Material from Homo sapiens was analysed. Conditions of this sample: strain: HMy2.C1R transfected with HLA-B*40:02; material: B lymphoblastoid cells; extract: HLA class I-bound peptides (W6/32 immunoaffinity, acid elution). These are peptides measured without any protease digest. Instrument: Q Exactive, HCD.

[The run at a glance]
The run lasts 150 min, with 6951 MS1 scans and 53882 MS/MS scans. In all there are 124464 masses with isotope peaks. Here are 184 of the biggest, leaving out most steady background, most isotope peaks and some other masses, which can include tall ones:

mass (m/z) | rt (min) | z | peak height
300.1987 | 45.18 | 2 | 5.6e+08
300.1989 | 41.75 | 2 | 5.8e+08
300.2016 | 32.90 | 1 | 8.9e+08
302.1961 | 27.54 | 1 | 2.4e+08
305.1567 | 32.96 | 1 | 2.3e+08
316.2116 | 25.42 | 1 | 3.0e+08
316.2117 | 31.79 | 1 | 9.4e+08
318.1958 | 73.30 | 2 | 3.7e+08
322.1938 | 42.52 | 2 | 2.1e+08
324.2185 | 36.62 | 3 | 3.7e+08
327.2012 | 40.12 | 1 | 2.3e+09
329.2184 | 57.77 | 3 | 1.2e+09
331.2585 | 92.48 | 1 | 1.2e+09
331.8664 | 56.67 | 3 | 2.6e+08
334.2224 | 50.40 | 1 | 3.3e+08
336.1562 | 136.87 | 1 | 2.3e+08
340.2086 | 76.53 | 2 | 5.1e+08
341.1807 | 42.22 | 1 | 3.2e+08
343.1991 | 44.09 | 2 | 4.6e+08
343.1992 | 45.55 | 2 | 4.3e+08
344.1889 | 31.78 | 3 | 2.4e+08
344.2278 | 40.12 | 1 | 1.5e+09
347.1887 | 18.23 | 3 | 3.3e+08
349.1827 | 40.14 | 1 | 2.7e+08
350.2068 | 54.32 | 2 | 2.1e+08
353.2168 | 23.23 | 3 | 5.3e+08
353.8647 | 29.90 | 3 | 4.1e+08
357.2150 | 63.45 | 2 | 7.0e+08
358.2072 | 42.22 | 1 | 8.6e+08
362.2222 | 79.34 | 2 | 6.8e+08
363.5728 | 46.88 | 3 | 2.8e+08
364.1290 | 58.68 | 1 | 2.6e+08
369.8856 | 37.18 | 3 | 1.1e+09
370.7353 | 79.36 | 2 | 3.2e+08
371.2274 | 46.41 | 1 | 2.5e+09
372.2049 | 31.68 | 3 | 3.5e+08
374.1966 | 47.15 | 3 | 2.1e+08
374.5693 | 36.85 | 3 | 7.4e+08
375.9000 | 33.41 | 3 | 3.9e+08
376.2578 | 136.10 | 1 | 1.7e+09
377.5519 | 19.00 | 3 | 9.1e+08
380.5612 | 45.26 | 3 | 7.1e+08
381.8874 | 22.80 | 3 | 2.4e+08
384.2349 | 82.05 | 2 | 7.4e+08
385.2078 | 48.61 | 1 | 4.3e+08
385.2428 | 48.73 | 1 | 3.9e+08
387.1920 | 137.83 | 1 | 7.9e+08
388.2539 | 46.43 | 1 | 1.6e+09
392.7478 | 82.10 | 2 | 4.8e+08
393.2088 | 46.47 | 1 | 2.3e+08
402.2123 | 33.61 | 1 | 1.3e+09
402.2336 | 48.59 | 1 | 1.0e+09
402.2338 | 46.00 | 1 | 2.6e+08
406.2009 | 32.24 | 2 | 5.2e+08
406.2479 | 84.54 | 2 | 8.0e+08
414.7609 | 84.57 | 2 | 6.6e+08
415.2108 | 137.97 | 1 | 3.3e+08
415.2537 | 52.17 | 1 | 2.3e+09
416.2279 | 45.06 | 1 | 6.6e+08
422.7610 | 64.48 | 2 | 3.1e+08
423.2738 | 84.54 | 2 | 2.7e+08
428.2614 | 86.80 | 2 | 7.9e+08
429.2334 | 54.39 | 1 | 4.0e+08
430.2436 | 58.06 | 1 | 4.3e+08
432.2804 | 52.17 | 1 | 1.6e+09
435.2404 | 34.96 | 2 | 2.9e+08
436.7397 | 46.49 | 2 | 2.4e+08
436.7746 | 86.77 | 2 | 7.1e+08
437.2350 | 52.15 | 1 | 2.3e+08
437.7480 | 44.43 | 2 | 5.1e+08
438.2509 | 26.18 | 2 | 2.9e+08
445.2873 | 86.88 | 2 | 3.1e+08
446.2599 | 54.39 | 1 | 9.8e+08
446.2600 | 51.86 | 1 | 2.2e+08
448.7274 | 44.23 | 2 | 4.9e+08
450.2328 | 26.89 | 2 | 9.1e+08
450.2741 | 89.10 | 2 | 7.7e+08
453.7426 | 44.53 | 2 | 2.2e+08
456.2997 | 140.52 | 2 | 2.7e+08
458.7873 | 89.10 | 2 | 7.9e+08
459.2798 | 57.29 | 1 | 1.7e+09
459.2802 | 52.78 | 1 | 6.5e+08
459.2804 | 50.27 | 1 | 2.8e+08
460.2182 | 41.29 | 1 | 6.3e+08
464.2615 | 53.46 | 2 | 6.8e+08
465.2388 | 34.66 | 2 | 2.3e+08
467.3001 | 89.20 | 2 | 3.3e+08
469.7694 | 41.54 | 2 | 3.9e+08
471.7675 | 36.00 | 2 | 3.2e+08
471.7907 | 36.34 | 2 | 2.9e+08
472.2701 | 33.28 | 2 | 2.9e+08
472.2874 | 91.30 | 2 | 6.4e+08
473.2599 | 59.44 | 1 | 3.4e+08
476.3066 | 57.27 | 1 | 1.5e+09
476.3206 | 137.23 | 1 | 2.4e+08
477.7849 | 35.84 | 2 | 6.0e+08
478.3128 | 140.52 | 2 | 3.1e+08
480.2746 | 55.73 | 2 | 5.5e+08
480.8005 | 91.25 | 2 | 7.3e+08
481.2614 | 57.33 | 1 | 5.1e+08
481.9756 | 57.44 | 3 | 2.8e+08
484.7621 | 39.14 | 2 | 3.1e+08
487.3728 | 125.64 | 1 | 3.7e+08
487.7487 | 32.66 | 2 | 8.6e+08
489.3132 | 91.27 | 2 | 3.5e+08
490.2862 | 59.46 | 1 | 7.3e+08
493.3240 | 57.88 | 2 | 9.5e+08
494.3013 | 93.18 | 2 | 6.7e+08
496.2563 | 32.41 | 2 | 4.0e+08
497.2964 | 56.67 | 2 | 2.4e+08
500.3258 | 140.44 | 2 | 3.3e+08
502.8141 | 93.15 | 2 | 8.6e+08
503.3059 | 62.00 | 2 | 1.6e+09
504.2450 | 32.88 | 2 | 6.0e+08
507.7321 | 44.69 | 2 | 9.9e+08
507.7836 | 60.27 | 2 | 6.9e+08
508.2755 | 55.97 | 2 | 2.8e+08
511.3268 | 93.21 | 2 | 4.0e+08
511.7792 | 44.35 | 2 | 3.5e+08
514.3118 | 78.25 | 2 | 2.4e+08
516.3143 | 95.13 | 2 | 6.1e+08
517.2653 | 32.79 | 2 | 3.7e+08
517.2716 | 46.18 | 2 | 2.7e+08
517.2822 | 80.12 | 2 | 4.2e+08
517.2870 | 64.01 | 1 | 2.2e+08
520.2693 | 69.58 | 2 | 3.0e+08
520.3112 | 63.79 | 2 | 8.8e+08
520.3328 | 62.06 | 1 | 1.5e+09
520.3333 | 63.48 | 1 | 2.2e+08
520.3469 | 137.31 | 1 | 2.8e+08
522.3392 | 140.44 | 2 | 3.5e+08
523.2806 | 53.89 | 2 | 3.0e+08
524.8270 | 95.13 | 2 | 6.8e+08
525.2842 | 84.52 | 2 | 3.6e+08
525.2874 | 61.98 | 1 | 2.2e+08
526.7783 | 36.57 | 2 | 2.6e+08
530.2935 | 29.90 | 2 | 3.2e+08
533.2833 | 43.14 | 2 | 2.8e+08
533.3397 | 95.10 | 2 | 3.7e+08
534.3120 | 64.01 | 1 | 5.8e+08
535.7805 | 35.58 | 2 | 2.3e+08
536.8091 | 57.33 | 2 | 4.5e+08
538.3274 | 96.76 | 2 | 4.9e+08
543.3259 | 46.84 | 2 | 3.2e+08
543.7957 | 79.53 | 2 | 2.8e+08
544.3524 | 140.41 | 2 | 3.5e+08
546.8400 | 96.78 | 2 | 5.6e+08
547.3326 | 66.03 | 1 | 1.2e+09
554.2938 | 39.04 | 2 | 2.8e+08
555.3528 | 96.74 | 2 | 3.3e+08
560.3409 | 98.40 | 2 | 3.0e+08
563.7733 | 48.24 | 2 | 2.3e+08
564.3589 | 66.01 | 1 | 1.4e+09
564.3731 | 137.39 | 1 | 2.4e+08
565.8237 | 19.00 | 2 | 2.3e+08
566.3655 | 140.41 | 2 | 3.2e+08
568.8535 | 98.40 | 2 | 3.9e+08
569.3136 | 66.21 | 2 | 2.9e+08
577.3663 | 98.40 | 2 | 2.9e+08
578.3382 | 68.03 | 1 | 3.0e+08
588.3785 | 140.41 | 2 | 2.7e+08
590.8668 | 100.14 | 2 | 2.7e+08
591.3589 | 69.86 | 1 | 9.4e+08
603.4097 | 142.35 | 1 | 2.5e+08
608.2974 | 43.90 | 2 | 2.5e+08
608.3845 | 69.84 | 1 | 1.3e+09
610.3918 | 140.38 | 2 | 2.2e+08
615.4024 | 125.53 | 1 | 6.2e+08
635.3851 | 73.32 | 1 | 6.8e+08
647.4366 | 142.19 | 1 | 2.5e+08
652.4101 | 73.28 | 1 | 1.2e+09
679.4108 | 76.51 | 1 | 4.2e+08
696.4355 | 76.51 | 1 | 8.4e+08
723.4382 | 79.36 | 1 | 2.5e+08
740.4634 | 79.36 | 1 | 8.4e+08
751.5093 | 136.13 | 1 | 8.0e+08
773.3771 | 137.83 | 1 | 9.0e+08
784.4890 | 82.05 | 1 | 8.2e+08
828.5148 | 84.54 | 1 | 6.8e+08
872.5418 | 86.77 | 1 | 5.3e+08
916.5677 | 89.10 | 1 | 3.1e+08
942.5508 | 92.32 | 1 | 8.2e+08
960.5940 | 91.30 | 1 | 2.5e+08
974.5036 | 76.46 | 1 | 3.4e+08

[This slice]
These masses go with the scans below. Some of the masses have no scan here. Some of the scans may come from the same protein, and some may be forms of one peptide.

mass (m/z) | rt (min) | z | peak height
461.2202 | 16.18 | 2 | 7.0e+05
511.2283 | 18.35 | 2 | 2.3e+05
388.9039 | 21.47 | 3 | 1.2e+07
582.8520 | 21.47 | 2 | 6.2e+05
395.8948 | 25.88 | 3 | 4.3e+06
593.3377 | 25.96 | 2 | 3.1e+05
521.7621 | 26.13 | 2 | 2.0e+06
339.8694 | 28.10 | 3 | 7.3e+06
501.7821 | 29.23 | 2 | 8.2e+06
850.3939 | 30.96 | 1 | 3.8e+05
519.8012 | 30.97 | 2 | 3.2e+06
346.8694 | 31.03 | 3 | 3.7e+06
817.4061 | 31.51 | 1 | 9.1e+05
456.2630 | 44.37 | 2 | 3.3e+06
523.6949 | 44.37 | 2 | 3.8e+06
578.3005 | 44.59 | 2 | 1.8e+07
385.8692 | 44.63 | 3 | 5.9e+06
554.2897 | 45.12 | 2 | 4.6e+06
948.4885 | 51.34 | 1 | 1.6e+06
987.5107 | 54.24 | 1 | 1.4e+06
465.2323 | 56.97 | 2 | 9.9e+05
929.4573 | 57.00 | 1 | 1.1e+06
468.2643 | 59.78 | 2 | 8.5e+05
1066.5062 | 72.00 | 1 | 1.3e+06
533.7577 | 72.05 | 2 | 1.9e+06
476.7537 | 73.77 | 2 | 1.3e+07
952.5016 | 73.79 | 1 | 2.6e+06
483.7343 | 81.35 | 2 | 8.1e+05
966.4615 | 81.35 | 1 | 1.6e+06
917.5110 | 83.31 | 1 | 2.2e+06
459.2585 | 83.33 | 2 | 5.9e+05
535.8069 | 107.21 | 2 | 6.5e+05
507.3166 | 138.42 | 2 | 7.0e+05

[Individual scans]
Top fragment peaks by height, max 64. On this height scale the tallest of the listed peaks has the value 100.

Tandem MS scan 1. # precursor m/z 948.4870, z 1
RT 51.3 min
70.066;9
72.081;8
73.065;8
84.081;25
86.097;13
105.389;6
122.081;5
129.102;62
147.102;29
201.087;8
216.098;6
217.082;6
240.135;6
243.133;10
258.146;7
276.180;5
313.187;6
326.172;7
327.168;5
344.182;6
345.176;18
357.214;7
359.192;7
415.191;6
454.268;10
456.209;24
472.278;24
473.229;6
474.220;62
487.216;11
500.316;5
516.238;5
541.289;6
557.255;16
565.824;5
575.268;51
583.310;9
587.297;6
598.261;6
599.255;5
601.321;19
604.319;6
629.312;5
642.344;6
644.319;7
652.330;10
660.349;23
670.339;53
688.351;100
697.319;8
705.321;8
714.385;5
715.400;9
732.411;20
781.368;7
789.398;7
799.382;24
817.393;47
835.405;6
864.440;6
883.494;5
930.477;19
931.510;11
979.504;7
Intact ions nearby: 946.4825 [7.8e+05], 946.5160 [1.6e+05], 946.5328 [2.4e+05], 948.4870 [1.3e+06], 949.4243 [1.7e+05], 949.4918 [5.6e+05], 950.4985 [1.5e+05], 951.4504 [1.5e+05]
Candidate peptides:
1. SEKETIEL (prob. 99%)
Annotation:
  84.081 imm. K-NH3
  86.097 imm. L/I
  217.082 b2
  240.135 int. EK-H2O
  243.133 y2-H2O
  258.146 int. EK
  326.172 int. ETI-H2O
  344.182 int. ETI
  345.176 b3
  359.192 int. KET
  456.209 b4-H2O
  472.278 int. KETI
  474.220 b4
  557.255 b5-H2O
  575.268 b5
  604.319 y5
  670.339 b6-H2O
  688.351 b6
  732.411 y6
  789.398 a7
  799.382 b7-H2O
  817.393 b7
  930.477 precursor-H2O

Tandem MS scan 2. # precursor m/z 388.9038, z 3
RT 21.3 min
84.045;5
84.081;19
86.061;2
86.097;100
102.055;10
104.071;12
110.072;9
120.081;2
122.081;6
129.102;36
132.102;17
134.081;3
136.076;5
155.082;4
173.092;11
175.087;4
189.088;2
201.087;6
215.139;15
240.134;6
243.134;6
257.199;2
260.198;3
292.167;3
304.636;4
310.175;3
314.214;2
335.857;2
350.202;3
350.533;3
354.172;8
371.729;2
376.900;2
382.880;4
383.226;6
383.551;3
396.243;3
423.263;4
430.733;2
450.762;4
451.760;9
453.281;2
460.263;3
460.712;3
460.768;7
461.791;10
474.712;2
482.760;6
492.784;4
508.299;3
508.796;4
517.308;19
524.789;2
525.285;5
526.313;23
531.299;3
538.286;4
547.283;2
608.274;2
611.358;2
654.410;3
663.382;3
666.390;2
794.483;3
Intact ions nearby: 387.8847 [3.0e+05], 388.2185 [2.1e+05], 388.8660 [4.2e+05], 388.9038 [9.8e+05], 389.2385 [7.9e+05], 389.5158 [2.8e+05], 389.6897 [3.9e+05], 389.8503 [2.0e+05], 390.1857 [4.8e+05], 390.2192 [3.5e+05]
Candidate peptides:
1. LEKKKDYKL (prob. 99%)
Annotation:
  84.045 imm. E-H2O
  84.081 imm. K-NH3
  86.097 imm. L/I
  102.055 imm. E
  132.102 y1
  136.076 imm. Y
  215.139 a2
  243.134 b2
  257.199 int. KK
  260.198 y2
  292.167 int. YK
  314.214 b5++
  371.729 b6++
  423.263 y3
  453.281 y7-NH3++
  461.791 y7++
  508.299 b8-H2O++
  508.796 b8-NH3++
  517.308 b8++
  526.313 y8++
  538.286 y4
  666.390 y5
  794.483 y6

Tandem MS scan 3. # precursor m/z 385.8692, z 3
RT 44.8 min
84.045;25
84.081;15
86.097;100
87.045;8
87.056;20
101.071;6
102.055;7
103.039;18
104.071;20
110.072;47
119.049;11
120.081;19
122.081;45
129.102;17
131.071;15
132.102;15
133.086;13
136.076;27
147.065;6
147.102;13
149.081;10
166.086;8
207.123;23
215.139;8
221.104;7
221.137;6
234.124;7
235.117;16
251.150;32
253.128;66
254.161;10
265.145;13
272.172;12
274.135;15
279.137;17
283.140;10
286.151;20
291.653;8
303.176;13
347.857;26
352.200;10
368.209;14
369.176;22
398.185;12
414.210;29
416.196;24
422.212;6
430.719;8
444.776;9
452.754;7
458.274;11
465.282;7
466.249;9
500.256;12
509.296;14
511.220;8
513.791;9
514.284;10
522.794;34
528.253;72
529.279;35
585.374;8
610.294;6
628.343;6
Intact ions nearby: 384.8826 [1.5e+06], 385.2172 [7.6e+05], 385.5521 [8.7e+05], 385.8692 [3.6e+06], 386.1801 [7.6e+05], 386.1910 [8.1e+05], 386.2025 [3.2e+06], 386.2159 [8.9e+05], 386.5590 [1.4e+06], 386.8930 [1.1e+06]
Candidate peptides:
1. REQNVLHM(+15.99)L (prob. 99%)
Annotation:
  84.045 imm. E-H2O
  86.097 imm. L/I
  87.056 imm. N
  101.071 imm. Q
  102.055 imm. E
  110.072 imm. H
  132.102 y1
  215.139 y2-CH4SO
  265.145 y4++
  279.137 y2
  286.151 b2
  352.200 y3-CH4SO
  398.185 y3-H2O
  414.210 b3
  416.196 y3
  430.719 b7-NH3++
  465.282 y4-CH4SO
  500.256 y8++
  528.253 b4
  529.279 y4
  610.294 b5-NH3
  628.343 y5

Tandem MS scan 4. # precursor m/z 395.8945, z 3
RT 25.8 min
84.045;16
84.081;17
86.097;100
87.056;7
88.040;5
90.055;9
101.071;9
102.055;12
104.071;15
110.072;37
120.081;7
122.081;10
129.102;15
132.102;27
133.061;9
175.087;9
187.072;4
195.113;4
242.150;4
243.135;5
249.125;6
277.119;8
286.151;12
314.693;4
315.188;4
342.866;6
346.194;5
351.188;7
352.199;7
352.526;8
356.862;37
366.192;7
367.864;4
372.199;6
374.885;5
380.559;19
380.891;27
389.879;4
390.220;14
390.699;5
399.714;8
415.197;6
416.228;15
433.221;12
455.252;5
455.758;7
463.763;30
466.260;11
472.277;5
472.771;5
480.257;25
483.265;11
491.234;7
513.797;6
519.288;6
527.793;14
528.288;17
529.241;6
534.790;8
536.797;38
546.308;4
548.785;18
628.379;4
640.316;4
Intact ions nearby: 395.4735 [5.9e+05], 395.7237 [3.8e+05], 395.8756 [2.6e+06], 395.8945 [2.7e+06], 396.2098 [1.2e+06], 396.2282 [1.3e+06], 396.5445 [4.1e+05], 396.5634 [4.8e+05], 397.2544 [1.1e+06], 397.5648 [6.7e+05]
Candidate peptides:
1. REENIRKQL (prob. 99%)
Annotation:
  84.045 imm. E-H2O
  84.081 imm. K-NH3
  86.097 imm. L/I
  87.056 imm. N
  101.071 imm. Q
  102.055 imm. E
  132.102 y1
  242.150 y2-H2O
  243.135 y2-NH3
  286.151 b2
  390.220 precursor-NH3+++
  399.714 b6++
  415.197 b3
  455.252 b7-NH3++
  463.763 b7++
  527.793 b8++
  529.241 b4

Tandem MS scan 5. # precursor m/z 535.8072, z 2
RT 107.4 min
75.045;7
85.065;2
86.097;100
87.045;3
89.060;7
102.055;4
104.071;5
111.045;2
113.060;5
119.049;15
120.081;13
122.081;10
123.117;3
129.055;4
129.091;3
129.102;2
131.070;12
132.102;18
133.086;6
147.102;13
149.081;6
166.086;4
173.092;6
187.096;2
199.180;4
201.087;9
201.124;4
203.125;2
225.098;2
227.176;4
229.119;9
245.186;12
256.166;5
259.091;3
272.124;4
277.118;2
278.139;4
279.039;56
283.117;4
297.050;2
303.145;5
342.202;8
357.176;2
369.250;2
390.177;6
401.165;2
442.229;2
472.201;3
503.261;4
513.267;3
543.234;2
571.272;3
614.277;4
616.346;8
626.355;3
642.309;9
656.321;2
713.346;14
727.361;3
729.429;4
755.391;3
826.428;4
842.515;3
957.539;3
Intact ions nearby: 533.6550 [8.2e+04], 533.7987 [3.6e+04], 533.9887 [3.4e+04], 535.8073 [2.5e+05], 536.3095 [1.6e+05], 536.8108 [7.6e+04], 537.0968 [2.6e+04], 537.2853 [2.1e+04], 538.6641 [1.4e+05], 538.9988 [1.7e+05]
Candidate peptides:
1. AEAEAVAALLL (prob. 99%)
Annotation:
  86.097 imm. L/I
  102.055 imm. E
  132.102 y1
  173.092 a2
  201.087 b2
  227.176 y2-H2O
  245.186 y2
  256.166 int. AAL
  272.124 b3
  369.250 int. AALL
  401.165 b4
  472.201 b5
  571.272 b6
  642.309 b7
  713.346 b8
  826.428 b9

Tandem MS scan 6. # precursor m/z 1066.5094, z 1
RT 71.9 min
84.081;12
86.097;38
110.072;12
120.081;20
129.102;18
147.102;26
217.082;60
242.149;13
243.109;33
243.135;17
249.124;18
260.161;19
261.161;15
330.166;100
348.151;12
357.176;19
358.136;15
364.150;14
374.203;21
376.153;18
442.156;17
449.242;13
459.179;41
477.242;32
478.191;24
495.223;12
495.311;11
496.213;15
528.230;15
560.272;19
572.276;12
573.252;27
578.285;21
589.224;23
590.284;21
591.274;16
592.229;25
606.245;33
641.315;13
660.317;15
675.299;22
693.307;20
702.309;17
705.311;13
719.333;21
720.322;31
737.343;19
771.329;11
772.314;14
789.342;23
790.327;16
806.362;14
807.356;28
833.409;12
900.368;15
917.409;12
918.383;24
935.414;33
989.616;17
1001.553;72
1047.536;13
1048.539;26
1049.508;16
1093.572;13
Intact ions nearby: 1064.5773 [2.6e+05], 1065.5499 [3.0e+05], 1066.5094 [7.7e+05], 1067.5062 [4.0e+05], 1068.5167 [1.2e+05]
Candidate peptides:
1. SEIFTDNQI (prob. 99%)
Annotation:
  86.097 imm. L/I
  120.081 imm. F
  217.082 b2
  242.149 y2-H2O
  243.109 int. NQ
  243.135 int. EI
  249.124 int. FT
  260.161 y2
  261.161 int. IF
  330.166 b3
  358.136 int. DNQ
  364.150 int. FTD
  374.203 y3
  449.242 a4
  477.242 b4
  478.191 int. FTDN
  560.272 b5-H2O
  572.276 y5-H2O
  573.252 y5-NH3
  578.285 b5
  590.284 y5
  675.299 b6-H2O
  693.307 b6
  719.333 y6-H2O
  720.322 y6-NH3
  737.343 y6
  789.342 b7-H2O
  790.327 b7-NH3
  807.356 b7
  833.409 y7-NH3
  917.409 b8-H2O
  918.383 b8-NH3
  935.414 b8

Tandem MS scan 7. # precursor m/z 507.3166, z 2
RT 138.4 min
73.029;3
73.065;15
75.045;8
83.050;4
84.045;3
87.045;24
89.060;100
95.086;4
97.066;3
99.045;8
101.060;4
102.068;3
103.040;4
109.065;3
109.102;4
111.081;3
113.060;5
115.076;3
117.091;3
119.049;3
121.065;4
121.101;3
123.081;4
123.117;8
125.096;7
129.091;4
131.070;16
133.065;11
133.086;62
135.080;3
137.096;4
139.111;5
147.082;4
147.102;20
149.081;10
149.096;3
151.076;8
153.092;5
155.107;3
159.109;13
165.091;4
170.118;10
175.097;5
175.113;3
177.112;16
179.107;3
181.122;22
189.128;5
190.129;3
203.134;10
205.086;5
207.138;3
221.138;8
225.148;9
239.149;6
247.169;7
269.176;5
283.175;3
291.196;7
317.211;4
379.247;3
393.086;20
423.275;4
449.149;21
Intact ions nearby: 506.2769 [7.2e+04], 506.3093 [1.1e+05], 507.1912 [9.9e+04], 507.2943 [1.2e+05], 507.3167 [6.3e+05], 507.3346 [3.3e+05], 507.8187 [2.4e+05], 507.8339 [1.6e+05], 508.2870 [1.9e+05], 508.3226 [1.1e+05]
Candidate peptides: unassigned

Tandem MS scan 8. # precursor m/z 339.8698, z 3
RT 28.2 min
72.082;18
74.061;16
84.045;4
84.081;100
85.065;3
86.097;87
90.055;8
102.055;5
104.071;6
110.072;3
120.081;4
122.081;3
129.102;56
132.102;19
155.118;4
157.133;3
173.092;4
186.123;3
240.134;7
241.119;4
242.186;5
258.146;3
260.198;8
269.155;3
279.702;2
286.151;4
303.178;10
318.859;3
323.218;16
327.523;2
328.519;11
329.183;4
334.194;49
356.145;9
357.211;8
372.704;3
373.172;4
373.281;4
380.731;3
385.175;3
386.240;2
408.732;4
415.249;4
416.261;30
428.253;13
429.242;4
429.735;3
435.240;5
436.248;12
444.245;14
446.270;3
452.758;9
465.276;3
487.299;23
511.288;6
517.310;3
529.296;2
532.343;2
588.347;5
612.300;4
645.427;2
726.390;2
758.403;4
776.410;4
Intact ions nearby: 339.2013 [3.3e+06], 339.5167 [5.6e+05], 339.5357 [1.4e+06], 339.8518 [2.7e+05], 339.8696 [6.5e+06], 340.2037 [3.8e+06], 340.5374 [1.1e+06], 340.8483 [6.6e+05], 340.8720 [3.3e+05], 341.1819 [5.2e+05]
Candidate peptides:
1. KEDSGKIKL (prob. 99%)
Annotation:
  84.045 imm. E-H2O
  84.081 imm. K-NH3
  86.097 imm. L/I
  102.055 imm. E
  132.102 y1
  240.134 b2-H2O
  241.119 b2-NH3
  242.186 y2-H2O
  258.146 b2
  260.198 y2
  279.702 y5++
  323.218 y6++
  334.194 precursor-NH3+++
  356.145 b3-NH3
  373.172 b3
  373.281 y3
  380.731 y7++
  386.240 int. SGKI
  435.240 b8-NH3++
  436.248 y8-H2O++
  645.427 y6
  758.403 b7

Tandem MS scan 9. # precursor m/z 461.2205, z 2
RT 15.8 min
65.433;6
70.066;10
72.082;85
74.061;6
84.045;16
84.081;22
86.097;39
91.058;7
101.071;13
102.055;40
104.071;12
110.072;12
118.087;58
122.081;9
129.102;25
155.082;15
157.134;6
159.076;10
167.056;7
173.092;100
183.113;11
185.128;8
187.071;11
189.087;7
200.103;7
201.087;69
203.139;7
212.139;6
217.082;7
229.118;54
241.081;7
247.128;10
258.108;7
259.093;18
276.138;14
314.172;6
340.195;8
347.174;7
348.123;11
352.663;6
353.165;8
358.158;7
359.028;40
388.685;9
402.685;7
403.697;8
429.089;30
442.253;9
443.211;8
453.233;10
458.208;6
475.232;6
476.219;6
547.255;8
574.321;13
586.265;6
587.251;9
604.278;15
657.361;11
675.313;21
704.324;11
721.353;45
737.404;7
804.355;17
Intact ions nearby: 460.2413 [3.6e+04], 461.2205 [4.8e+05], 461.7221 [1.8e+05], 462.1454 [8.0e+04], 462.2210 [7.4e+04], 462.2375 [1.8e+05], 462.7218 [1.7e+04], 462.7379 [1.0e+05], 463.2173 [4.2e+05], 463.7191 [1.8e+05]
Candidate peptides:
1. AEM(+15.99)KAQEV (prob. 65%)
2. ESMKQAEV (prob. 35%)
The fragments do not clearly separate these candidates.
Annotation (first sequence):
  72.082 imm. V
  84.045 imm. E-H2O
  84.081 imm. K-NH3
  101.071 imm. Q
  102.055 imm. E
  118.087 y1
  173.092 a2
  200.103 int. AQ
  201.087 b2
  229.118 y2-H2O
  247.128 y2
  258.108 int. QE
  276.138 int. M(+15.99)K
  347.174 int. M(+15.99)KA
  348.123 b3
  358.158 y3-NH3
  402.685 b7++
  458.208 b4-H2O
  475.232 int. M(+15.99)KAQ
  476.219 b4
  547.255 b5
  574.321 y5
  657.361 y6-CH4SO
  675.313 b6
  704.324 y6-NH3
  721.353 y6
  804.355 b7

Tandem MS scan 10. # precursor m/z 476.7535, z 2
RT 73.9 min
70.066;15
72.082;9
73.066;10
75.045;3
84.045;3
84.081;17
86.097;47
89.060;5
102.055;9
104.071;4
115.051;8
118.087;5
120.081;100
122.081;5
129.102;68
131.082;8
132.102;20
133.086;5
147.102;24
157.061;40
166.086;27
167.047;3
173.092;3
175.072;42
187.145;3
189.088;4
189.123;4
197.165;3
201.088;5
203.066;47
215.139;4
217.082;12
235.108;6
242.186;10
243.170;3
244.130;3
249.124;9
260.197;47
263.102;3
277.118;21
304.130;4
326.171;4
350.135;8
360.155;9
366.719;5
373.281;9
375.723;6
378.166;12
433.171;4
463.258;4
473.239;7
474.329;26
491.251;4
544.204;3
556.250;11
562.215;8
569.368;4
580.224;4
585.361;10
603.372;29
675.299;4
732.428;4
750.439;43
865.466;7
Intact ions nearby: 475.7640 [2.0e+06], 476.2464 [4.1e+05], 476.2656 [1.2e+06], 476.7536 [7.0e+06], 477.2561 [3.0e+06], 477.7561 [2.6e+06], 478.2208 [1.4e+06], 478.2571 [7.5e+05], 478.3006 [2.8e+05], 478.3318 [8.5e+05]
Candidate peptides:
1. SDFETIKL (prob. 99%)
Annotation:
  84.045 imm. E-H2O
  84.081 imm. K-NH3
  86.097 imm. L/I
  102.055 imm. E
  120.081 imm. F
  132.102 y1
  175.072 a2
  187.145 int. TI-CO
  203.066 b2
  215.139 int. TI
  235.108 int. DF-CO
  242.186 y2-H2O
  243.170 y2-NH3
  249.124 int. FE-CO
  260.197 y2
  263.102 int. DF
  277.118 int. FE
  350.135 b3
  360.155 int. FET-H2O
  366.719 y6-H2O++
  373.281 y3
  375.723 y6++
  378.166 int. FET
  474.329 y4
  491.251 int. FETI
  562.215 b5-H2O
  580.224 b5
  585.361 y5-H2O
  603.372 y5
  675.299 b6-H2O
  732.428 y6-H2O
  750.439 y6
  865.466 y7

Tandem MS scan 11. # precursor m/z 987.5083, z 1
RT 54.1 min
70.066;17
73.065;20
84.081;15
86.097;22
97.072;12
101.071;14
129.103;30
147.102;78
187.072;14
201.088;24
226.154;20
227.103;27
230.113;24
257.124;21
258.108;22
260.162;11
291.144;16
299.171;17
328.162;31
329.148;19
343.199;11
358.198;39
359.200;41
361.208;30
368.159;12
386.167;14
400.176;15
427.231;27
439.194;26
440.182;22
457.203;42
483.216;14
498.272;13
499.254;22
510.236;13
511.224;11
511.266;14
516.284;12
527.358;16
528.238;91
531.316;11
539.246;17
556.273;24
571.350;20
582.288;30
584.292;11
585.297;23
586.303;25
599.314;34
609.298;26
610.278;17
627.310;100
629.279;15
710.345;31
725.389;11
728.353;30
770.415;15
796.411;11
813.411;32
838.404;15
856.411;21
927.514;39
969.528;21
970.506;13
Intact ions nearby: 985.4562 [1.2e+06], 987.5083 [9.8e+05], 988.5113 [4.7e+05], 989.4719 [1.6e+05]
Candidate peptides:
1. AEGAQAVTQL (prob. 99%)
Annotation:
  86.097 imm. L/I
  101.071 imm. Q
  187.072 int. EG
  201.088 b2
  230.113 a3
  257.124 int. GAQ
  258.108 b3
  260.162 y2
  299.171 int. QAV
  328.162 int. GAQA
  329.148 b4
  343.199 y3-H2O
  361.208 y3
  386.167 int. EGAQ
  439.194 b5-H2O
  440.182 b5-NH3
  457.203 b5
  510.236 b6-H2O
  511.224 b6-NH3
  528.238 b6
  531.316 y5
  599.314 a7
  609.298 b7-H2O
  610.278 b7-NH3
  627.310 b7
  710.345 b8-H2O
  728.353 b8
  770.415 y8-NH3
  838.404 b9-H2O
  856.411 b9

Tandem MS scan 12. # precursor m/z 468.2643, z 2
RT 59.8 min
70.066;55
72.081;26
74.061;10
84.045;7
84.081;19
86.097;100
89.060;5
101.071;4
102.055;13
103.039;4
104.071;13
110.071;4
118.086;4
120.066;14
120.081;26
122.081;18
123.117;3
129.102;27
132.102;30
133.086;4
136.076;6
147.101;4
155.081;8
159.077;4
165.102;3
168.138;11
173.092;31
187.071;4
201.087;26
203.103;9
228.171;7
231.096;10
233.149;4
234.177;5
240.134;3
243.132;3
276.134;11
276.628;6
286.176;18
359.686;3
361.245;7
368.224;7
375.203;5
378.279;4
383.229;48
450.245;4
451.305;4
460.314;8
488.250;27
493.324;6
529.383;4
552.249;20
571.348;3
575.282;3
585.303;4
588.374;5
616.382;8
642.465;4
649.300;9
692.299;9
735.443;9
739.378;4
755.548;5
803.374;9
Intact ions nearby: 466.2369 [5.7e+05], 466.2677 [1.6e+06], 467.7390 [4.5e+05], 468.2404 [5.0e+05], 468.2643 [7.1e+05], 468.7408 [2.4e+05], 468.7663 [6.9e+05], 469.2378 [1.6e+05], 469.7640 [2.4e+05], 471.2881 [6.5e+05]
Candidate peptides:
1. AEFQVKIT (prob. 99%)
Annotation:
  72.081 imm. V
  74.061 imm. T
  84.045 imm. E-H2O
  84.081 imm. K-NH3
  86.097 imm. L/I
  101.071 imm. Q
  102.055 y1-H2O
  120.066 y1
  120.081 imm. F
  173.092 a2
  201.087 b2
  233.149 y2
  286.176 y5-NH3++
  361.245 y3
  368.224 y6++
  375.203 int. FQV
  460.314 y4
  571.348 y5-NH3
  575.282 b5
  588.374 y5
  735.443 y6

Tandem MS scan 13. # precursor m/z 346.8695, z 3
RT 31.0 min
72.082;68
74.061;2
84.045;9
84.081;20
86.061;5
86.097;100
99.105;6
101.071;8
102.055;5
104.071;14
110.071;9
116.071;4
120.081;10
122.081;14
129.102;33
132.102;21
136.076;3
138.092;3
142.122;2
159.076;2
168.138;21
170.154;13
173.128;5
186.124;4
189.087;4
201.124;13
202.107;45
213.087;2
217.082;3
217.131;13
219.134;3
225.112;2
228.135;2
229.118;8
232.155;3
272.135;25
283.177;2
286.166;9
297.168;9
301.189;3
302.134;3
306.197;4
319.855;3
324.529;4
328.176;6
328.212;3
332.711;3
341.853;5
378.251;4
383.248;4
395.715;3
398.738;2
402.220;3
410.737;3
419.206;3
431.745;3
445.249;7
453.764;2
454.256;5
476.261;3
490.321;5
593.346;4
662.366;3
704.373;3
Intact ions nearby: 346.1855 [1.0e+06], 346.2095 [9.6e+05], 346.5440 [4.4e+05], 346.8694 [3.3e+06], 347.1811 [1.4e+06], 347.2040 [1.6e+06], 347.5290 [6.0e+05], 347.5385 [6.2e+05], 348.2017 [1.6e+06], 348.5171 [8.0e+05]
Candidate peptides:
1. VEKHVVQSI (prob. 99%)
Annotation:
  72.082 imm. V
  84.045 imm. E-H2O
  84.081 imm. K-NH3
  86.097 imm. L/I
  101.071 imm. Q
  102.055 imm. E
  110.071 imm. H
  132.102 y1
  201.124 a2
  219.134 y2
  228.135 y6+++
  229.118 b2
  402.220 b7-NH3++
  410.737 b7++
  445.249 b8-H2O++
  454.256 b8++
  476.261 b4-H2O
  593.346 b5

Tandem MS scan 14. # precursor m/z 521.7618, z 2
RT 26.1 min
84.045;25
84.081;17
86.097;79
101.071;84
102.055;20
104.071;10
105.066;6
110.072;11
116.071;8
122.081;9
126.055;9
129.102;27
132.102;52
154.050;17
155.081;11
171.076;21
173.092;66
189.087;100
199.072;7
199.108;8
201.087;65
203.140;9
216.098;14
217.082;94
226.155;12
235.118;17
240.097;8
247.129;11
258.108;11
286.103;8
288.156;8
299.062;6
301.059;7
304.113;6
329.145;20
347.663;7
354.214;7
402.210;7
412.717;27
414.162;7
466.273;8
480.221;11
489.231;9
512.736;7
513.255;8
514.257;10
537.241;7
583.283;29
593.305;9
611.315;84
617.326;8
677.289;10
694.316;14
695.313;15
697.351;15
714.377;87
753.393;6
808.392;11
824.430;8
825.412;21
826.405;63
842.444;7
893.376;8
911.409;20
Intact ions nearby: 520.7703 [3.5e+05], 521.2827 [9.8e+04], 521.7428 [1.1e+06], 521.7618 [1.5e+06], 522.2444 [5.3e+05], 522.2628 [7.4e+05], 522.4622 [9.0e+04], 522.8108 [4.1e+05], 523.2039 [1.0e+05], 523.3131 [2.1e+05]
Candidate peptides:
1. AEQPKQNDL (prob. 99%)
Annotation:
  84.045 imm. E-H2O
  84.081 imm. K-NH3
  86.097 imm. L/I
  101.071 imm. Q
  102.055 imm. E
  132.102 y1
  173.092 a2
  201.087 b2
  247.129 y2
  329.145 b3
  354.214 int. QPK
  412.717 y7-H2O++
  489.231 y4
  583.283 int. PKQND
  617.326 y5
  697.351 y6-NH3
  714.377 y6
  824.430 y7-H2O
  825.412 y7-NH3
  842.444 y7

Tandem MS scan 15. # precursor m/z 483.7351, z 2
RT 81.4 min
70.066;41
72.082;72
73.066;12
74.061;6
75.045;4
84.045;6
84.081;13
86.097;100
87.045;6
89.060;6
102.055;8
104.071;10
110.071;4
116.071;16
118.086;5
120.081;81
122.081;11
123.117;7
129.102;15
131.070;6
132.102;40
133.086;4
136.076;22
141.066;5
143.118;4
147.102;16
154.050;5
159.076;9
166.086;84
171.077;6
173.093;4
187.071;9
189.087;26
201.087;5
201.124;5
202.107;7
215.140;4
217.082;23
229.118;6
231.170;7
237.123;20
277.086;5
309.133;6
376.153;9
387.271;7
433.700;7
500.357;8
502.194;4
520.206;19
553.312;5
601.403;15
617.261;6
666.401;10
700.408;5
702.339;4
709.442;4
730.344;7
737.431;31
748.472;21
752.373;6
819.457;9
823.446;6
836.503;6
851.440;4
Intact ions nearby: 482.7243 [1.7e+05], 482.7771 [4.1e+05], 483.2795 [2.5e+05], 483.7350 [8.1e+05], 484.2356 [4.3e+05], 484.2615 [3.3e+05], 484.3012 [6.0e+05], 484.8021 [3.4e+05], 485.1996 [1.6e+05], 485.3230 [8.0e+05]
Candidate peptides:
1. M(+15.99)EVSGPLAF (prob. 99%)
Annotation:
  70.066 imm. P
  72.082 imm. V
  84.045 imm. E-H2O
  86.097 imm. L/I
  102.055 imm. E
  120.081 imm. F
  166.086 y1
  201.124 int. EV-CO
  229.118 int. EV
  237.123 y2
  277.086 b2
  376.153 b3
  502.194 b5-H2O
  520.206 b5
  617.261 b6
  730.344 b7

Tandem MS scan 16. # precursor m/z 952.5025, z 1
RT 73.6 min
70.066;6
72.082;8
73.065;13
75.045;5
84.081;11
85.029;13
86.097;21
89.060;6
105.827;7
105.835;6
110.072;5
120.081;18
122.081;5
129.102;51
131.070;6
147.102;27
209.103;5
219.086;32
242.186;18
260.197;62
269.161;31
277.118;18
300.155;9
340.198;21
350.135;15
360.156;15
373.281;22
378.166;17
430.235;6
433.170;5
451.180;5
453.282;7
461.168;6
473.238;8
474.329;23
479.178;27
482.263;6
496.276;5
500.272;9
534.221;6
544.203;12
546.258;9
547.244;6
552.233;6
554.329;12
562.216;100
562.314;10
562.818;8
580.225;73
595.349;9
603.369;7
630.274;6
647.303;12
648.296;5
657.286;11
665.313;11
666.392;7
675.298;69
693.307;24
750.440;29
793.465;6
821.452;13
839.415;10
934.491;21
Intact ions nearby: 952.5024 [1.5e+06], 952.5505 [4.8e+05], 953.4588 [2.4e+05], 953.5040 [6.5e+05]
Same neutral mass as scan 10, at another charge and at about the same time. Shared peaks include scan 10's b3, b5, y2, y3, y4, y5 and y6.
Candidate peptides:
1. SDFETIKL (prob. 99%)
Annotation:
  84.081 imm. K-NH3
  86.097 imm. L/I
  120.081 imm. F
  242.186 y2-H2O
  260.197 y2
  277.118 int. FE
  350.135 b3
  360.156 int. FET-H2O
  373.281 y3
  378.166 int. FET
  451.180 a4
  461.168 b4-H2O
  474.329 y4
  479.178 b4
  552.233 a5
  562.216 b5-H2O
  580.225 b5
  603.369 y5
  665.313 a6
  675.298 b6-H2O
  693.307 b6
  750.440 y6
  934.491 precursor-H2O
Apparently also in the isolation window: GEIVTIAHL (1+, m/z 952.55): y2 269.161, b3 300.155, y3 340.198, y4 453.282, b5 500.272, y5 554.329, b8 821.452

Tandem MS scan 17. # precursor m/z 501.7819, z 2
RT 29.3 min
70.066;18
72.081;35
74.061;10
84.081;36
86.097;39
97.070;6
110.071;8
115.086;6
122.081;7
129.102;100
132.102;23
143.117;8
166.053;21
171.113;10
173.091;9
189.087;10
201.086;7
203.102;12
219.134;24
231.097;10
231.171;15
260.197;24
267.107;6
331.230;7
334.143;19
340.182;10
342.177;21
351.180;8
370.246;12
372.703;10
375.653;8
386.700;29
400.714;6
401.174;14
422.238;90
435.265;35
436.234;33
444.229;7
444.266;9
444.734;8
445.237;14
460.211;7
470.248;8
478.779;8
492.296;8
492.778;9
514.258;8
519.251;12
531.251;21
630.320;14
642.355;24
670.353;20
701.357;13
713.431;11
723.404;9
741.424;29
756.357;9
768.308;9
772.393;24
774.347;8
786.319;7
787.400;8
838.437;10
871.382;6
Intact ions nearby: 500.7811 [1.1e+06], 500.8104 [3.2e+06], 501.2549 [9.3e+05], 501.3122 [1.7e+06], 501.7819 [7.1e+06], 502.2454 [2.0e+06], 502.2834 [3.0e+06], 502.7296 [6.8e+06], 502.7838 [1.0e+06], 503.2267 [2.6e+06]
Candidate peptides:
1. REDTKAAVL (prob. 85%)
Annotation:
  72.081 imm. V
  74.061 imm. T
  84.081 imm. K-NH3
  86.097 imm. L/I
  132.102 y1
  231.171 y2
  342.177 b6-H2O++
  351.180 b6++
  370.246 int. KAAV
  386.700 b7++
  401.174 b3
  436.234 b8++
  492.778 precursor-H2O++
  630.320 b5
  701.357 b6
  772.393 b7

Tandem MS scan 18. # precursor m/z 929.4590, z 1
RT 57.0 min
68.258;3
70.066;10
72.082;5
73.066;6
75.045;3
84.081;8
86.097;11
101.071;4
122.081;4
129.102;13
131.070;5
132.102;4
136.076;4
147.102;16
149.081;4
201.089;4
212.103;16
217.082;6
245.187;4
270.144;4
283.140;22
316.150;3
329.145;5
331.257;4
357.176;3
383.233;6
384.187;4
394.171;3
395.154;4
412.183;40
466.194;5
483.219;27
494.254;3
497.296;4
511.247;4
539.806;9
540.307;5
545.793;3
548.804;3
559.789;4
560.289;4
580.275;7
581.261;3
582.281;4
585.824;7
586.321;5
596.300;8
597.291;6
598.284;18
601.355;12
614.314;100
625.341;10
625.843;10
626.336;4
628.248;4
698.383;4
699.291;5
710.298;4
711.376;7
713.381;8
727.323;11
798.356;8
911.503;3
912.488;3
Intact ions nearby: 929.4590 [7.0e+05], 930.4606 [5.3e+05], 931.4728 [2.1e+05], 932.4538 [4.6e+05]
Candidate peptides:
1. SEVPNAEAL (prob. 99%)
Annotation:
  70.066 imm. P
  72.082 imm. V
  86.097 imm. L/I
  132.102 y1
  217.082 b2
  283.140 int. PNA
  316.150 b3
  412.183 int. PNAE
  483.219 int. PNAEA
  580.275 b6-H2O
  581.261 b6-NH3
  596.300 y6-H2O
  597.291 y6-NH3
  598.284 b6
  614.314 y6
  710.298 b7-NH3
  713.381 y7
  727.323 b7
  798.356 b8

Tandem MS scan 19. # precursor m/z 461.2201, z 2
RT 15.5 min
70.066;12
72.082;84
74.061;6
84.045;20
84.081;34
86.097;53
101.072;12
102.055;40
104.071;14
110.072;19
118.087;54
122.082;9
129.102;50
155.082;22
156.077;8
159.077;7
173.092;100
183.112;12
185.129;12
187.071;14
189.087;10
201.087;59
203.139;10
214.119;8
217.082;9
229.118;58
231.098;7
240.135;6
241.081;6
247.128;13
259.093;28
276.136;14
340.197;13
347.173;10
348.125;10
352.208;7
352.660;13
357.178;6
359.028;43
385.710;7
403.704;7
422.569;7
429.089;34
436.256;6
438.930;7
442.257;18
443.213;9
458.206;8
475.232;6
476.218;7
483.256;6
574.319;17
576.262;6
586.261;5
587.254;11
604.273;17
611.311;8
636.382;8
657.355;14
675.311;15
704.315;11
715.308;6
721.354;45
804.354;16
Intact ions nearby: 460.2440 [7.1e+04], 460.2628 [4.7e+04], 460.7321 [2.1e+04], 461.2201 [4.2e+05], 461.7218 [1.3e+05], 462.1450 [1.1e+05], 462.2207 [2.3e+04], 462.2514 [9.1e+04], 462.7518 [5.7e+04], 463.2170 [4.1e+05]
Candidate peptides:
1. ESMKQAEV (prob. 50%)
2. AEM(+15.99)KAQEV (prob. 40%)
The fragments do not clearly separate these candidates.
Annotation (first sequence):
  72.082 imm. V
  84.045 imm. E-H2O
  84.081 imm. K-NH3
  101.072 imm. Q
  102.055 a1
  118.087 y1
  189.087 a2
  217.082 b2
  229.118 y2-H2O
  247.128 y2
  347.173 int. SMK
  348.125 b3
  458.206 b4-H2O
  475.232 int. SMKQ
  476.218 b4
  574.319 y5
  586.261 b5-H2O
  587.254 b5-NH3
  604.273 b5
  675.311 b6
  804.354 b7

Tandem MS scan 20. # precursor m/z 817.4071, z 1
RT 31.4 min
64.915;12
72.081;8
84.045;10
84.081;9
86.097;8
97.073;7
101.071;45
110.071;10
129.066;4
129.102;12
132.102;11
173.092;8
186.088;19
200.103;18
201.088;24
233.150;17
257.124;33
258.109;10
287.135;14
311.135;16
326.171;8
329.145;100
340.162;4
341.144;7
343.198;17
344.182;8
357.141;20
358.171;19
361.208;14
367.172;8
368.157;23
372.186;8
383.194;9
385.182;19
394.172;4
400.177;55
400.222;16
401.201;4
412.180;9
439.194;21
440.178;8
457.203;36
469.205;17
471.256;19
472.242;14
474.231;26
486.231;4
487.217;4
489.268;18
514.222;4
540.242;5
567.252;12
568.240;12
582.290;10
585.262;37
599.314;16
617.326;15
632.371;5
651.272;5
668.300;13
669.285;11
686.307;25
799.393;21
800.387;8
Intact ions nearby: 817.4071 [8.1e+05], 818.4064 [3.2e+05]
Candidate peptides:
1. AEQAGQTL (prob. 99%)
Annotation:
  84.045 imm. E-H2O
  86.097 imm. L/I
  101.071 imm. Q
  129.066 int. AG
  132.102 y1
  173.092 a2
  186.088 int. GQ
  200.103 int. QA
  201.088 b2
  233.150 y2
  257.124 int. QAG
  258.109 int. EQ
  287.135 int. GQT
  329.145 b3
  343.198 y3-H2O
  358.171 int. AGQT
  361.208 y3
  372.186 a4
  385.182 int. QAGQ
  400.177 b4
  400.222 y4-H2O
  401.201 y4-NH3
  439.194 b5-H2O
  440.178 b5-NH3
  457.203 b5
  471.256 y5-H2O
  472.242 y5-NH3
  489.268 y5
  567.252 b6-H2O
  568.240 b6-NH3
  585.262 b6
  599.314 y6-H2O
  617.326 y6
  668.300 b7-H2O
  669.285 b7-NH3
  686.307 b7
  799.393 precursor-H2O
  800.387 precursor-NH3

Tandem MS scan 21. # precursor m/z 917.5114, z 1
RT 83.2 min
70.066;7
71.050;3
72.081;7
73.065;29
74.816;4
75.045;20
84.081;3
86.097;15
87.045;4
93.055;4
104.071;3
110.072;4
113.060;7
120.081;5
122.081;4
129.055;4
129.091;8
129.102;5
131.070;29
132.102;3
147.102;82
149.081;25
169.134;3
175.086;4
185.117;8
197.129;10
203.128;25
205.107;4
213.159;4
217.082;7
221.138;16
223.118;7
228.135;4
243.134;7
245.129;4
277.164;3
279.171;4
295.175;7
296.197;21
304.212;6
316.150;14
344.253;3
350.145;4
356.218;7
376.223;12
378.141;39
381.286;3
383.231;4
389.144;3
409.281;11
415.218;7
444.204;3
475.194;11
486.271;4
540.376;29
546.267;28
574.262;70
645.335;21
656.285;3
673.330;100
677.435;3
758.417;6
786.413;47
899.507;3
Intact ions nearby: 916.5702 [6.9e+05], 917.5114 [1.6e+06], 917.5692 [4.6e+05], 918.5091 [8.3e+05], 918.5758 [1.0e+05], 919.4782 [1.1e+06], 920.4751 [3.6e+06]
Candidate peptides:
1. (-17.03)-QEHPVVLL (prob. 99%)
Annotation:
  70.066 imm. P
  72.081 imm. V
  86.097 imm. L/I
  110.072 imm. H
  132.102 y1
  169.134 int. PV-CO
  197.129 int. PV
  213.159 int. VL
  296.197 int. PVV
  344.253 y3
  350.145 a3
  378.141 b3
  409.281 int. PVVL
  475.194 b4
  540.376 y5
  546.267 a5
  574.262 b5
  645.335 a6
  673.330 b6
  677.435 y6
  758.417 a7
  786.413 b7

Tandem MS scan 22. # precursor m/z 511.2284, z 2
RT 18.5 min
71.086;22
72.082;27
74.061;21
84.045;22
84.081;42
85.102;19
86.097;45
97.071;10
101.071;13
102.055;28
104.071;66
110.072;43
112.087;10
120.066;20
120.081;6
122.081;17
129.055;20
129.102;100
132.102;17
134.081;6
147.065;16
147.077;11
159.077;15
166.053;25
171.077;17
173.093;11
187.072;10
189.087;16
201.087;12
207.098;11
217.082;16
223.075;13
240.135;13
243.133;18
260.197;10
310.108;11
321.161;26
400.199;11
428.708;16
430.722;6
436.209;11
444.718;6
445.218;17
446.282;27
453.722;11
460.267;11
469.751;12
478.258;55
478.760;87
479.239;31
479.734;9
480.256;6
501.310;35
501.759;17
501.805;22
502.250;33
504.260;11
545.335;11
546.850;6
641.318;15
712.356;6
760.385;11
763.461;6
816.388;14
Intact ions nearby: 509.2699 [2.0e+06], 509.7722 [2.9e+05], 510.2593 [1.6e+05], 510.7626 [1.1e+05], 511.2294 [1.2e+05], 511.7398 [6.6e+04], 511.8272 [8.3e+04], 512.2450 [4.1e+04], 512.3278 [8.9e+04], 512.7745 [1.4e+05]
Candidate peptides:
1. REFAHASGM(+15.99) (prob. 90%)
Annotation:
  84.045 imm. E-H2O
  102.055 imm. E
  110.072 imm. H
  112.087 imm. R-NH3
  120.081 imm. F
  159.077 y2-CH4SO
  166.053 y1
  223.075 y2
  310.108 y3
  321.161 b5++
  400.199 b7++
  428.708 b8++
  504.260 b4
  641.318 b5
  712.356 b6

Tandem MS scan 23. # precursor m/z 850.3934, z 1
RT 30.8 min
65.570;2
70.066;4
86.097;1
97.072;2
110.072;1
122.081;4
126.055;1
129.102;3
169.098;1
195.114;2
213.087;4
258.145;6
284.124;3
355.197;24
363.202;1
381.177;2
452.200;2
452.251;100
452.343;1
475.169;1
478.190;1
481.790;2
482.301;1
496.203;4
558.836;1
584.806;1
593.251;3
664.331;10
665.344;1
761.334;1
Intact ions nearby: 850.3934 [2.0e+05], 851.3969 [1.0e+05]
Candidate peptides:
1. GEPDPPPAA (prob. 99%)
Annotation:
  70.066 imm. P
  169.098 int. PA
  195.114 int. PP
  213.087 int. PD
  258.145 y3
  284.124 b3
  355.197 y4
  363.202 int. PPPA
  452.251 y5
  478.190 b5-H2O
  496.203 b5
  593.251 b6
  664.331 y7

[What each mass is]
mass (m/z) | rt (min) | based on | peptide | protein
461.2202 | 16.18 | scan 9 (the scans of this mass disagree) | AEM(+15.99)KAQEV (uncertain) | FTSJ3, if the peptide is right
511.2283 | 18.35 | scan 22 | REFAHASGM(+15.99) | ZBTB40
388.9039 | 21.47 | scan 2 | LEKKKDYKL | UTP11
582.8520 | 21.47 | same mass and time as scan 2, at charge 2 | LEKKKDYKL | UTP11
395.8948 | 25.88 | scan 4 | REENIRKQL | FANCA
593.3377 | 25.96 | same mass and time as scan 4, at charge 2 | REENIRKQL | FANCA
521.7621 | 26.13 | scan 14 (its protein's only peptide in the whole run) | AEQPKQNDL | KIF18A (rests on one peptide)
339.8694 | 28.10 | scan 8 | KEDSGKIKL | AEBP2
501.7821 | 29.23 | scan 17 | REDTKAAVL | DDX54
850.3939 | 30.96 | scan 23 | GEPDPPPAA | MAST3
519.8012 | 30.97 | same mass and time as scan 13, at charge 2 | VEKHVVQSI | ATP5PB
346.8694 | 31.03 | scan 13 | VEKHVVQSI | ATP5PB
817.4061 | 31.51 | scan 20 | AEQAGQTL | ARAP1
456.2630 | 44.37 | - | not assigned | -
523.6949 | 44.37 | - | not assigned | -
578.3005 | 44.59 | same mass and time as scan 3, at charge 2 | REQNVLHM(+15.99)L | HELLS
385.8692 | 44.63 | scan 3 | REQNVLHM(+15.99)L | HELLS
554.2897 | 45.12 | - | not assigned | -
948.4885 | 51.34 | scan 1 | SEKETIEL | HELLS
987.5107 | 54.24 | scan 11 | AEGAQAVTQL | AP3D1
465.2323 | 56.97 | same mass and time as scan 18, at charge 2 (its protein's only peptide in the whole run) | SEVPNAEAL | MYO3B (rests on one peptide)
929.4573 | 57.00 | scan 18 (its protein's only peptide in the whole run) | SEVPNAEAL | MYO3B (rests on one peptide)
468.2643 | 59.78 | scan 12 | AEFQVKIT | ATF7IP
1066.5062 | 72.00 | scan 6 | SEIFTDNQI | ZBTB40
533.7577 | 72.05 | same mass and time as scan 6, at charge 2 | SEIFTDNQI | ZBTB40
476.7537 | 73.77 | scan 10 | SDFETIKL | MAST3 (or a close relative)
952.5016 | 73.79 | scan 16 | SDFETIKL | MAST3 (or a close relative)
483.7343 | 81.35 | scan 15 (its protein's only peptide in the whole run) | M(+15.99)EVSGPLAF | GPR15 (rests on one peptide)
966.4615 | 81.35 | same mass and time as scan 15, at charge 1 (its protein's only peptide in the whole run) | M(+15.99)EVSGPLAF | GPR15 (rests on one peptide)
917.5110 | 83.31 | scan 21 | (-17.03)-QEHPVVLL | GNPAT
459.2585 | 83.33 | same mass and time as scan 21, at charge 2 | (-17.03)-QEHPVVLL | GNPAT
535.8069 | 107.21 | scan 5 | AEAEAVAALLL | AEBP2
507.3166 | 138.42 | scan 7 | not assigned | -

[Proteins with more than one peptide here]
- Scans 1 and 3: 2 peptides of Lymphoid-specific helicase (HELLS, Q9NRZ9). These scans cover residues 432-440 and 495-502 of its 838 residues.
- Scans 5 and 8: 2 peptides of Zinc finger protein AEBP2 (AEBP2, Q6ZN18). These scans cover residues 49-59 and 439-447 of its 517 residues.
- Scans 6 and 22: 2 peptides of Zinc finger and BTB domain-containing protein 40 (ZBTB40, Q9NUA8). These scans cover residues 474-482 and 814-822 of its 1239 residues.
- Scans 10, 16 and 23: 2 peptides of Microtubule-associated serine/threonine-protein kinase 3 (MAST3, O60307). These scans cover residues 365-372 and 813-821 of its 1309 residues. 1 of the peptides could also come from a close relative.